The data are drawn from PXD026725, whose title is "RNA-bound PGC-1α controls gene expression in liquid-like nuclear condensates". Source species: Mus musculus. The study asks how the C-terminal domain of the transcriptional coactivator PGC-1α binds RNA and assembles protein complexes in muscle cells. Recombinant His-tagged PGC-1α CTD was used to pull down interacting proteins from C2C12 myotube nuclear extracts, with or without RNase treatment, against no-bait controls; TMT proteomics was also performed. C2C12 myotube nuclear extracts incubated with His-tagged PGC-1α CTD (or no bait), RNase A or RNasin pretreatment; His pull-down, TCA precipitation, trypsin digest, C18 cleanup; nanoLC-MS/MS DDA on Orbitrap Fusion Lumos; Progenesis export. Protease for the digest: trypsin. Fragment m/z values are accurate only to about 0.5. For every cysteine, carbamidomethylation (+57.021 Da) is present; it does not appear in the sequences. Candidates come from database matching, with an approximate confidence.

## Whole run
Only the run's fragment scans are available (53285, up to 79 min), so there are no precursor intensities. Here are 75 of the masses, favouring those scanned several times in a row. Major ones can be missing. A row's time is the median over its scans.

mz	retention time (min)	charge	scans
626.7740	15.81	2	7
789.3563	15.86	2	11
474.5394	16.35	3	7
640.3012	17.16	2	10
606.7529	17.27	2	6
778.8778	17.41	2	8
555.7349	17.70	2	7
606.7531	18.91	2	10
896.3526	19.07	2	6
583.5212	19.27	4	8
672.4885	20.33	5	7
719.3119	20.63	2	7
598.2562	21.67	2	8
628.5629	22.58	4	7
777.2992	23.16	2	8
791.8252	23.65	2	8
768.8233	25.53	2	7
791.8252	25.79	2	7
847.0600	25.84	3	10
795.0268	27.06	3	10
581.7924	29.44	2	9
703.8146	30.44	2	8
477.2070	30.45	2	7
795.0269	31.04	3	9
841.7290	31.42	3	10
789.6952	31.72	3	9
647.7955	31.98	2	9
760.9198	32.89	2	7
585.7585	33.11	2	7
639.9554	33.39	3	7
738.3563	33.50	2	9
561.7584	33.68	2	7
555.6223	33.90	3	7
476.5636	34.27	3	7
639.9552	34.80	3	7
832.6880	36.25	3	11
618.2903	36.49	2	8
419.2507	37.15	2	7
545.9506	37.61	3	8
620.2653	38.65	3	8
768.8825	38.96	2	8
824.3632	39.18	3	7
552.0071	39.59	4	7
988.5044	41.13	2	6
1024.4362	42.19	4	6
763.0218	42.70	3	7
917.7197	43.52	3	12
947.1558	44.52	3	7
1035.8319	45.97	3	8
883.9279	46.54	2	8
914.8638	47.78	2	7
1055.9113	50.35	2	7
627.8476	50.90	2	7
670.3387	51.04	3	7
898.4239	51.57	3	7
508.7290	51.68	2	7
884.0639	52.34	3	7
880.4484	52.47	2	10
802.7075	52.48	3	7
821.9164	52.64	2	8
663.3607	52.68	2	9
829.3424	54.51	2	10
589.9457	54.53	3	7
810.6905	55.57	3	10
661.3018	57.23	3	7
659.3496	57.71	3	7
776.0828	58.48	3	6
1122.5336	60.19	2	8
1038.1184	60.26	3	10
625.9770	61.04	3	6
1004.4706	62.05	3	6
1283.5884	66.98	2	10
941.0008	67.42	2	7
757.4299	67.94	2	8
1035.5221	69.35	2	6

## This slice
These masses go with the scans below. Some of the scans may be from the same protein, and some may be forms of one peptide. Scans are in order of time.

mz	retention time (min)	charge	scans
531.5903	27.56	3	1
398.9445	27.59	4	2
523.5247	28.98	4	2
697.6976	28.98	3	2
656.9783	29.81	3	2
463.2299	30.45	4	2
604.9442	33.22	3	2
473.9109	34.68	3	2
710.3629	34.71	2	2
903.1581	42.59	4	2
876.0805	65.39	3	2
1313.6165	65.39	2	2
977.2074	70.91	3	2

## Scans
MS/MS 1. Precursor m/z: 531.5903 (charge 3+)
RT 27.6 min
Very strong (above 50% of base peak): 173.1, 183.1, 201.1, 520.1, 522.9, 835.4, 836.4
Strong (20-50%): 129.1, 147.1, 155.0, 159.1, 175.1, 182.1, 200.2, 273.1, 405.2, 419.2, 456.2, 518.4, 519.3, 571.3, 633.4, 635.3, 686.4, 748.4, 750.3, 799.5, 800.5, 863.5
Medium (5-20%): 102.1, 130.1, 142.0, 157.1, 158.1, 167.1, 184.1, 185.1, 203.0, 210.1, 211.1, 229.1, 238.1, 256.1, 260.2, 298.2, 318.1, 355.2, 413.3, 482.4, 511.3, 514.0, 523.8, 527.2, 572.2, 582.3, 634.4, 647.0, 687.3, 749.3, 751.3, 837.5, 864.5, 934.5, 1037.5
Assignments: {"175.1": "y1", "635.3": "b6-H2O", "273.1": "a2", "159.1": "imm(W)", "413.3": "y7++", "582.3": "y5", "1037.5": "y9", "256.1": "y4++", "511.3": "y4", "157.1": "y1-H2O or y2++", "647.0": "y12++"}
Top hit: NWPSAPDDKAQAHR
How sure: firm, 99%
Next best: none

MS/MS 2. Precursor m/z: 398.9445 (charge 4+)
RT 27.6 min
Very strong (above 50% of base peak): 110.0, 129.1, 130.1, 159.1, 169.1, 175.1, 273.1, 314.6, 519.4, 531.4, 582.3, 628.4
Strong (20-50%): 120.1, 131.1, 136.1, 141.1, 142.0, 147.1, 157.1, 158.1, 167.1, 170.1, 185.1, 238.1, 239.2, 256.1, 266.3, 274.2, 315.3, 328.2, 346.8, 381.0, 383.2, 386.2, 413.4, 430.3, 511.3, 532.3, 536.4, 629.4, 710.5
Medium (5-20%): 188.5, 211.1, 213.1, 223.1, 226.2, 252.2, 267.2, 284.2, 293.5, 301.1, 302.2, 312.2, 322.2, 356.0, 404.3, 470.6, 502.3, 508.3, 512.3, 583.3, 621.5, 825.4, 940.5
Same neutral mass as scan 1, in a different charge state and at about the same time. Shared peaks include that scan's y1, y4, y4++, y5 and y7++.
Assignments: {"175.1": "y1", "110.0": "imm(H)", "582.3": "y5", "159.1": "imm(W)", "519.4": "y9++", "273.1": "a2", "256.1": "y4++", "511.3": "y4", "383.2": "y3", "346.8": "y9+++", "413.4": "y7++", "157.1": "y1-H2O or y2++", "710.5": "y6", "583.3": "y5 13C", "312.2": "y2", "940.5": "y8", "301.1": "b2", "284.2": "b2-NH3", "512.3": "y4 13C", "825.4": "y7"}
Top hit: NWPSAPDDKAQAHR
How sure: firm, 99%
Next best: none

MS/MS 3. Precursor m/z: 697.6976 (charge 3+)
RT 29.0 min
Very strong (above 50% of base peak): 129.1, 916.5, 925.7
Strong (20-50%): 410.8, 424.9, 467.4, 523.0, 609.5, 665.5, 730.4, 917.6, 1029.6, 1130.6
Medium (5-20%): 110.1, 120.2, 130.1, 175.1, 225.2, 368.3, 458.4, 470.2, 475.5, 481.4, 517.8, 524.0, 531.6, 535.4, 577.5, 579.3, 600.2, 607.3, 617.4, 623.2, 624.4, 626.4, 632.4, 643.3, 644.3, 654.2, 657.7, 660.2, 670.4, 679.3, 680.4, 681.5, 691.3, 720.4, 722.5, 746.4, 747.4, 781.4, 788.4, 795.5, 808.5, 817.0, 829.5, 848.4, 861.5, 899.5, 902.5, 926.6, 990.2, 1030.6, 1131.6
Assignments: {"129.1": "y1-H2O", "916.5": "y8", "925.7": "y16++", "1029.6": "y9", "917.6": "y8 13C", "1130.6": "y10", "730.4": "y6", "424.9": "b7++", "1030.6": "y9 13C", "110.1": "imm(H)", "643.3": "y5", "481.4": "b8++", "1131.6": "y10 13C", "848.4": "b7", "681.5": "b12++", "829.5": "y7", "817.0": "y14++", "579.3": "b5-NH3 or b10-H2O++", "626.4": "y5-NH3", "899.5": "y8-NH3", "225.2": "b2-NH3"}
Top hit: IKGCHDHLTLSVSRPENK
How sure: firm, 99%
Next best: none

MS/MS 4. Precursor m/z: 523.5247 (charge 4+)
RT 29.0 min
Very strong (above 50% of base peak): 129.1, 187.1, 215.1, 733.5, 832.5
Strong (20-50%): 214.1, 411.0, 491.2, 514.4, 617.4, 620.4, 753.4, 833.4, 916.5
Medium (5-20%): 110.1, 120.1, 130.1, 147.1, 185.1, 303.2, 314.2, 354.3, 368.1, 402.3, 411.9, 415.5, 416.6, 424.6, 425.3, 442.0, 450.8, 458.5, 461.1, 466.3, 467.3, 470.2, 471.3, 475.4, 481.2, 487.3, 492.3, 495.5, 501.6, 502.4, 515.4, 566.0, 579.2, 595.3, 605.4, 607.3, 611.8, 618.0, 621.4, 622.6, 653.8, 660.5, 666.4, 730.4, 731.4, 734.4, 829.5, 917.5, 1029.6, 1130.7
The same neutral mass as scan 3, in a different charge state and at about the same time. Recurring here: scan 3's b7++, b8++, y6, y7, y8, y9 and y10.
Assignments: {"129.1": "y1-H2O", "916.5": "y8", "214.1": "a2", "917.5": "y8 13C", "730.4": "y6", "461.1": "y12+++", "424.6": "b7++", "147.1": "y1", "566.0": "y10++", "481.2": "b8++", "487.3": "y4", "829.5": "y7", "1029.6": "y9", "470.2": "y4-NH3", "1130.7": "y10", "415.5": "y11+++ or y7++", "579.2": "b5-NH3 or b10-H2O++", "110.1": "imm(H)"}
Top hit: IKGCHDHLTLSVSRPENK
How sure: firm, 99%
Next best: none

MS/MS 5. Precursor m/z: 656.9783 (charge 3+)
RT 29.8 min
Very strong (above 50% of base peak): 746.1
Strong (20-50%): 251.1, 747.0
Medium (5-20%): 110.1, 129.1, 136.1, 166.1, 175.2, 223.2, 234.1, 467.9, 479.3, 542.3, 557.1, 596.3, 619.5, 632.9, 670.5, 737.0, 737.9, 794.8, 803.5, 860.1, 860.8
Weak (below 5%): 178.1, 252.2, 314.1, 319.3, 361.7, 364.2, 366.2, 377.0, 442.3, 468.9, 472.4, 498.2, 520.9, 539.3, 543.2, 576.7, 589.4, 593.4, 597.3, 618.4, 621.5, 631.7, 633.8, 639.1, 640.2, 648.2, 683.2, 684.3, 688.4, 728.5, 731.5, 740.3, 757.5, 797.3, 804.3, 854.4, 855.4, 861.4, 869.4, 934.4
Assignments: {"746.1": "y13++", "251.1": "b2", "467.9": "y8++", "860.1": "y15++", "166.1": "y2++", "619.5": "y16+++", "803.5": "y14++", "110.1": "imm(H)", "223.2": "a2", "175.2": "y1", "479.3": "b4", "364.2": "b3", "934.4": "y8"}
Top hit: IHIDPESQDCSPATSRR
How sure: firm, 99%
Next best: none

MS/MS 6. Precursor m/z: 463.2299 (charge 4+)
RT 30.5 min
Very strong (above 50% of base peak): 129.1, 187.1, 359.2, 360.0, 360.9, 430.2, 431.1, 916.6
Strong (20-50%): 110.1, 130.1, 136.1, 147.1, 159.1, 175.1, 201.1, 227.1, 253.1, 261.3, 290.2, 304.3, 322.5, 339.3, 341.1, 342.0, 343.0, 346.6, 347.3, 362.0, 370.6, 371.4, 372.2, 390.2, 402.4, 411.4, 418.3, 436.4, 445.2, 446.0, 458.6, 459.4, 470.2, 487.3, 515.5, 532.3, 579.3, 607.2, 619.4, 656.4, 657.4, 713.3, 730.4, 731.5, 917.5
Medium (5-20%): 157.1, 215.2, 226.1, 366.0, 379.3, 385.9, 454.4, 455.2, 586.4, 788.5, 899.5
Compared with scan 4, this peptide measures about 241.18 Da lighter. Shared peaks include that scan's y1, y4, y6 and y8. Moved by the same mass, divided by the ion's charge: scan 4's b7++ to 304.3 (b5++ here).
Assignments: {"129.1": "y1-H2O", "916.6": "y8", "110.1": "imm(H)", "607.2": "b5", "730.4": "y6", "917.5": "y8 13C", "304.3": "b5++", "147.1": "y1", "470.2": "b4", "515.5": "y9++", "322.5": "y5++", "411.4": "b7++", "487.3": "y4", "390.2": "y3", "261.3": "y2", "731.5": "y6 13C", "713.3": "y6-NH3", "366.0": "y6++"}
Top hit: GCHDHLTLSVSRPENK
How sure: firm, 99%
Next best: none

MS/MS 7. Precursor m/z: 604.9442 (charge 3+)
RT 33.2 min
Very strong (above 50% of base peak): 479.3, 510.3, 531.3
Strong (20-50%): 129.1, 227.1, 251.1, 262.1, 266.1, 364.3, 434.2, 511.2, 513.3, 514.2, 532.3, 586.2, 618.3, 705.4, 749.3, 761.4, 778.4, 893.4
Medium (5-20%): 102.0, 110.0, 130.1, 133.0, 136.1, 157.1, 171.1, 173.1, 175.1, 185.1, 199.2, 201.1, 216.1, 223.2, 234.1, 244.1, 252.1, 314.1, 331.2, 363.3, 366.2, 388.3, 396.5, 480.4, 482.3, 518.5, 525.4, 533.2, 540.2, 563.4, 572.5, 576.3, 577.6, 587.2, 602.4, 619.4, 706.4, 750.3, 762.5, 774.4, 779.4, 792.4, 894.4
Against scan 5, the neutral mass is about 156.10 Da lighter. Shared peaks include scan 5's b2, b3, b4 and y1. Moved by the same mass: scan 5's y8 to 778.4 (y7 here).
Assignments: {"531.3": "y5", "479.3": "b4", "778.4": "y7", "618.3": "y6", "251.1": "b2", "893.4": "y8", "705.4": "b6", "434.2": "y4", "532.3": "y5 13C", "266.1": "y5++", "364.3": "b3", "513.3": "y5-H2O", "262.1": "y2", "175.1": "y1", "480.4": "b4 13C", "363.3": "y3", "110.0": "imm(H)", "774.4": "b7-H2O", "576.3": "b5", "779.4": "y7 13C", "706.4": "b6 13C", "894.4": "y8 13C", "518.5": "b9++", "792.4": "b7", "157.1": "y1-H2O"}
Top hit: IHIDPESQDCSPATSR
How sure: firm, 99%
Next best: none

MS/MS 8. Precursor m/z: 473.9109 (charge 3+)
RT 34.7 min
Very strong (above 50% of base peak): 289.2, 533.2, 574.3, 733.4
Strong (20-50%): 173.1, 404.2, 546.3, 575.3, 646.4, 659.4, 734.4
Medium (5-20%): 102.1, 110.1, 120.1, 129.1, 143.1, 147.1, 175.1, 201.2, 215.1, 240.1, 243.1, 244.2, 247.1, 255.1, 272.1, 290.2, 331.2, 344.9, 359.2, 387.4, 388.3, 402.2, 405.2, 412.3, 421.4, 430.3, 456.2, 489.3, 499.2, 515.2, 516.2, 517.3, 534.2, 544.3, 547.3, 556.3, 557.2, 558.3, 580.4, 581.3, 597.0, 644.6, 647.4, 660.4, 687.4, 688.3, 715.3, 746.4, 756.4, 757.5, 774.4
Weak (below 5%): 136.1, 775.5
Assignments: {"574.3": "b6", "533.2": "y4", "289.2": "y2", "733.4": "y6", "575.3": "b6 13C", "646.4": "y5", "734.4": "y6 13C", "404.2": "y3", "175.1": "y1", "687.4": "b7", "756.4": "b8-H2O", "129.1": "a1", "534.2": "y4 13C", "272.1": "y2-NH3", "774.4": "b8", "430.3": "b4", "517.3": "b5", "244.2": "b2", "331.2": "b3", "402.2": "a4", "688.3": "b7 13C", "515.2": "y4-H2O", "647.4": "y5 13C", "757.5": "b8-H2O 13C", "556.3": "b6-H2O", "499.2": "b5-H2O", "412.3": "b4-H2O", "405.2": "y3 13C", "489.3": "a5", "775.5": "b8 13C"}
Top hit: RSSVSGISLEDNR
How sure: firm, 99%
Next best: none

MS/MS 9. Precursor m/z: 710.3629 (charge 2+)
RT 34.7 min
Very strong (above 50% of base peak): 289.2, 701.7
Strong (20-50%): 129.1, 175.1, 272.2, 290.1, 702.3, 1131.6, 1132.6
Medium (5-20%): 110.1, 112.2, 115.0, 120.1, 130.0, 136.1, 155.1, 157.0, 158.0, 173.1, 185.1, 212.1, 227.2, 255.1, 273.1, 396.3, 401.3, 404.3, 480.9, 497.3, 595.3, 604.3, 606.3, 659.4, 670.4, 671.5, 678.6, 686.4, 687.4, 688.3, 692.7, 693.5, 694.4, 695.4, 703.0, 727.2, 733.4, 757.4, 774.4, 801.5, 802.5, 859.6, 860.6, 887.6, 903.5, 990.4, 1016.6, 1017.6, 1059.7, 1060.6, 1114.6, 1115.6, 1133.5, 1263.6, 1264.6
Same neutral mass as scan 8, at another charge and at about the same time. The peaks in common include that scan's b7, b8, y1, y2, y3 and y6.
Assignments: {"289.2": "y2", "701.7": "precursor-H2O++", "702.3": "precursor-NH3++", "1131.6": "b11", "1132.6": "b11 13C", "175.1": "y1", "129.1": "a1", "272.2": "y2-NH3", "404.3": "y3", "1016.6": "b10", "687.4": "b7", "157.0": "y1-H2O", "1114.6": "b11-NH3", "774.4": "b8", "990.4": "y9", "733.4": "y6", "1263.6": "y12", "227.2": "b2-NH3", "887.6": "b9", "688.3": "b7 13C", "659.4": "a7", "1017.6": "b10 13C", "1264.6": "y12 13C", "903.5": "y8", "1115.6": "b11-NH3 13C", "757.4": "b8-NH3", "670.4": "b7-NH3"}
Top hit: RSSVSGISLEDNR
How sure: firm, 99%
Next best: none

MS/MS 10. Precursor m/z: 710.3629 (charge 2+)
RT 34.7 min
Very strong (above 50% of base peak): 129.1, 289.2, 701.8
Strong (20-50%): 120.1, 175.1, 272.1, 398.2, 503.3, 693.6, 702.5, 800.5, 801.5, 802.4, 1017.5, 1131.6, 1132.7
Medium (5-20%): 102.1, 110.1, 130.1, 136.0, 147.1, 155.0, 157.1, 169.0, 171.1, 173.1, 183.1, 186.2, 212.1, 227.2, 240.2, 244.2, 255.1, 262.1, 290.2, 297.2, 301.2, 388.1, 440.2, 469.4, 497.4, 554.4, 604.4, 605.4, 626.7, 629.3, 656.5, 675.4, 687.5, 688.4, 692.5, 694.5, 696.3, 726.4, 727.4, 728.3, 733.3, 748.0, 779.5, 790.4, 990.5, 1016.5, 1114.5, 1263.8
Same precursor as scan 9 and at about the same time. Recurring here: scan 9's b7, b10, b11, y1, y2, y6, y9 and y12.
Assignments: {"289.2": "y2", "701.8": "precursor-H2O++", "129.1": "a1", "1131.6": "b11", "1132.7": "b11 13C", "175.1": "y1", "272.1": "y2-NH3", "687.5": "b7", "1114.5": "b11-NH3", "157.1": "y1-H2O", "1016.5": "b10", "227.2": "b2-NH3", "244.2": "b2", "733.3": "y6", "1263.8": "y12", "629.3": "y5-NH3", "990.5": "y9"}
Top hit: RSSVSGISLEDNR
How sure: firm, 99%
Next best: none

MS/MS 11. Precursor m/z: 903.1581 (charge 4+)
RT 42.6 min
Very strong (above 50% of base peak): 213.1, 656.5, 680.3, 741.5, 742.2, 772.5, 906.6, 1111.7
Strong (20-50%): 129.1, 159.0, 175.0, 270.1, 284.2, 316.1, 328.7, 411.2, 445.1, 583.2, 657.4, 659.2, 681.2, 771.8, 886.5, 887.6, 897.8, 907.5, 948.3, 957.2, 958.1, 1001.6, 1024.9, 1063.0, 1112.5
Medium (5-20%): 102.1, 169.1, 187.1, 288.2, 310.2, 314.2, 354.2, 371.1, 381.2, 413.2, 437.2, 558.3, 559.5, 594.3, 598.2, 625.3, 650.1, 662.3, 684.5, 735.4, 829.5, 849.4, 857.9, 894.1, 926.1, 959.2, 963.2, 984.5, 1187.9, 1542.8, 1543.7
Assignments: {"906.6": "y16++", "741.5": "y20+++", "656.5": "y5", "1111.7": "y20++", "771.8": "y13++", "886.5": "y7", "957.2": "y17++", "887.6": "y7 13C", "316.1": "b2", "445.1": "b3", "328.7": "y5++", "175.0": "y1", "1001.6": "y8", "1063.0": "y19++", "857.9": "y15++", "1543.7": "y13 13C", "558.3": "b4", "594.3": "y10++", "829.5": "y14++", "849.4": "b16++", "1542.8": "y13", "288.2": "a2", "984.5": "y8-NH3", "413.2": "y3-H2O"}
Top hit: WEELSTSGSQPDAPPDTPGDPEEGEDTEPQKKR
How sure: firm, 99%
Next best: none

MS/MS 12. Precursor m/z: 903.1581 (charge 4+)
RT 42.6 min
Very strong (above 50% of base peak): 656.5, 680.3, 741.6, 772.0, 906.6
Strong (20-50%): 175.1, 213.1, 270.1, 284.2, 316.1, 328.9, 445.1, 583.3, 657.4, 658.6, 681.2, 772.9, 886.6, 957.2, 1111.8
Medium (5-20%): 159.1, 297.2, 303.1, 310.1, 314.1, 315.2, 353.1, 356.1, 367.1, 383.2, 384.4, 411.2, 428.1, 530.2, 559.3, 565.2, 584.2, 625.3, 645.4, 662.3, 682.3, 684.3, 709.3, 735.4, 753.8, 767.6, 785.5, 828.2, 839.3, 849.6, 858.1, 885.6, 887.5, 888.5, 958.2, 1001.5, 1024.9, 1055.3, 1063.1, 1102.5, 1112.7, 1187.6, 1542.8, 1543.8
The same precursor as scan 11 and at about the same time. Shared peaks include scan 11's y13, y13++, y15++, y16++, y17++, y19++, y20++ and y20+++.
Assignments: {"741.6": "y20+++", "772.0": "y13++", "906.6": "y16++", "656.5": "y5", "1111.8": "y20++", "328.9": "y5++", "957.2": "y17++", "175.1": "y1", "886.6": "y7", "657.4": "y5 13C", "316.1": "b2", "445.1": "b3", "1187.6": "y10", "1542.8": "y13", "887.5": "y7 13C", "1001.5": "y8", "303.1": "y2", "1543.8": "y13 13C", "1063.1": "y19++", "645.4": "b5", "858.1": "y15++", "1102.5": "y20-H2O++", "159.1": "imm(W)", "530.2": "a4", "559.3": "y4", "849.6": "b16++", "709.3": "y19+++", "785.5": "y6"}
Top hit: WEELSTSGSQPDAPPDTPGDPEEGEDTEPQKKR
How sure: firm, 99%
Next best: none

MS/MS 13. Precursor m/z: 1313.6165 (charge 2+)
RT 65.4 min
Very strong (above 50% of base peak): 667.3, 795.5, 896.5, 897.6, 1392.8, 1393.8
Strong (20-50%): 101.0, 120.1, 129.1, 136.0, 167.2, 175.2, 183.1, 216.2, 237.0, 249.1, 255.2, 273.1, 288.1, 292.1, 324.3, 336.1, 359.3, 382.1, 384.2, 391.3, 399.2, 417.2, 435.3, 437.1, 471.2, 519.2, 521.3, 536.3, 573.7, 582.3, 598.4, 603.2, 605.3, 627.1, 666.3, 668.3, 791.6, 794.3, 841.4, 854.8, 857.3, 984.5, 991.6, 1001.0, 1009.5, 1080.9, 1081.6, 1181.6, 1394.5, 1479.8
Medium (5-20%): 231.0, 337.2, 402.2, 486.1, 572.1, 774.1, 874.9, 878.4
Assignments: {"896.5": "y7", "1392.8": "y12", "795.5": "y6", "1393.8": "y12 13C", "897.6": "y7 13C", "667.3": "y5", "136.0": "imm(Y)", "666.3": "b6-H2O", "175.2": "y1", "536.3": "y4", "1009.5": "y8", "1479.8": "y13", "435.3": "y3", "120.1": "imm(F)", "521.3": "b5", "417.2": "y3-H2O", "255.2": "b3-H2O", "668.3": "y5 13C", "273.1": "b3", "1181.6": "y10", "288.1": "y2", "991.6": "y8-H2O", "402.2": "b4-H2O", "878.4": "y7-H2O"}
Top hit: GSQFTYGDYQSPNTAITQMTFLR
How sure: firm, 99%
Next best: none

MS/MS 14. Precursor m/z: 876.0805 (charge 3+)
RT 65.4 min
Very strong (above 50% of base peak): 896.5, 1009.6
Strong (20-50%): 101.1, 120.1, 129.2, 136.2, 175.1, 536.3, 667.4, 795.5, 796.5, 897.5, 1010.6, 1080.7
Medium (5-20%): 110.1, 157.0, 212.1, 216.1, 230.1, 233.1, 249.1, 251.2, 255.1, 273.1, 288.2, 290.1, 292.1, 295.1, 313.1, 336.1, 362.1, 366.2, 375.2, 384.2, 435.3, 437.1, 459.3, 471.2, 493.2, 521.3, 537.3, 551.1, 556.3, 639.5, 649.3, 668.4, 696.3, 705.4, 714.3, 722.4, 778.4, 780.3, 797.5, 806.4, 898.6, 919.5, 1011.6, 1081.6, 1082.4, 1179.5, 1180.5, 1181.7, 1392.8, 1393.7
The same neutral mass as scan 13, in a different charge state and at about the same time. The peaks in common include scan 13's y3, y4, y5, y6, y7, y8, y10 and y12.
Assignments: {"896.5": "y7", "1009.6": "y8", "667.4": "y5", "136.2": "imm(Y)", "897.5": "y7 13C", "795.5": "y6", "536.3": "y4", "120.1": "imm(F)", "175.1": "y1", "1010.6": "y8 13C", "1080.7": "y9", "796.5": "y6 13C", "1181.7": "y10", "435.3": "y3", "778.4": "y6-NH3", "668.4": "y5 13C", "1392.8": "y12", "1081.6": "y9 13C", "273.1": "b3", "288.2": "y2", "255.1": "b3-H2O", "521.3": "b5", "537.3": "y4 13C", "1393.7": "y12 13C", "639.5": "y11-H2O++", "714.3": "b13-H2O++"}
Top hit: GSQFTYGDYQSPNTAITQMTFLR
How sure: firm, 99%
Next best: none

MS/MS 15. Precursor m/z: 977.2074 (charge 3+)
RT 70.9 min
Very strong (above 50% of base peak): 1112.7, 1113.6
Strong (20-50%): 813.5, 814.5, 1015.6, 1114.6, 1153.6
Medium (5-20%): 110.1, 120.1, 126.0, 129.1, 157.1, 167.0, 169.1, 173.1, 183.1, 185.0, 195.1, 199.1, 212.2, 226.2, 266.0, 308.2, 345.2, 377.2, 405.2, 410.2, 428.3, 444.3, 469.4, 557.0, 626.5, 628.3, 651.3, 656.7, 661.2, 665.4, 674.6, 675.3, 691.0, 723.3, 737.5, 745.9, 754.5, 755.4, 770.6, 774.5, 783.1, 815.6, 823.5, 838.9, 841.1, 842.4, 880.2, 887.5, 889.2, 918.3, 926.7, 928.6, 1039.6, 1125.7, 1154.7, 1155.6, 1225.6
Assignments: {"1112.7": "y11", "1113.6": "y11 13C", "813.5": "y8", "1153.6": "b11", "814.5": "y8 13C", "1015.6": "y10", "557.0": "y11++", "1154.7": "b11 13C", "120.1": "imm(F)", "626.5": "b5", "754.5": "b6", "674.6": "b13++", "1225.6": "y12", "345.2": "y3", "157.1": "y1-H2O", "823.5": "b7-H2O", "928.6": "y9", "628.3": "y6", "1039.6": "b9", "770.6": "b15-H2O++", "889.2": "y17++", "444.3": "y4"}
Top hit: GRLWLQSPTGGPPPIFLPSDGQALVLGR
How sure: firm, 99%
Next best: none

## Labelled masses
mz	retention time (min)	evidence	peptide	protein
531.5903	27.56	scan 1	NWPSAPDDKAQAHR	Pdlim4
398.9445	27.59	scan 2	NWPSAPDDKAQAHR	Pdlim4
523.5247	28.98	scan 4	IKGCHDHLTLSVSRPENK	Pdlim4
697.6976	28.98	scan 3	IKGCHDHLTLSVSRPENK	Pdlim4
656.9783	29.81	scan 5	IHIDPESQDCSPATSRR	Pdlim4
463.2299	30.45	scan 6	GCHDHLTLSVSRPENK	Pdlim4
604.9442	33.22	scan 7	IHIDPESQDCSPATSR	Pdlim4
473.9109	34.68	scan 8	RSSVSGISLEDNR	Pdlim4
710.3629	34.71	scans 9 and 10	RSSVSGISLEDNR	Pdlim4
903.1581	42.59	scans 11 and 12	WEELSTSGSQPDAPPDTPGDPEEGEDTEPQKKR	Pnkp
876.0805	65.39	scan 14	GSQFTYGDYQSPNTAITQMTFLR	Col5a2
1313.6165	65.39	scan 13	GSQFTYGDYQSPNTAITQMTFLR	Col5a2
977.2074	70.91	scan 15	GRLWLQSPTGGPPPIFLPSDGQALVLGR	Pnkp

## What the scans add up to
- Scans 1, 2, 3, 4, 5, 6, 7, 8, 9 and 10: 6 peptides of PDZ and LIM domain protein 4 (Pdlim4, P70271). These scans cover residues 69-129 of its 330 residues.
- Scans 11, 12 and 15: 2 peptides of Bifunctional polynucleotide phosphatase/kinase (Pnkp, Q9JLV6). These scans cover residues 8-35 and 106-138 of its 522 residues.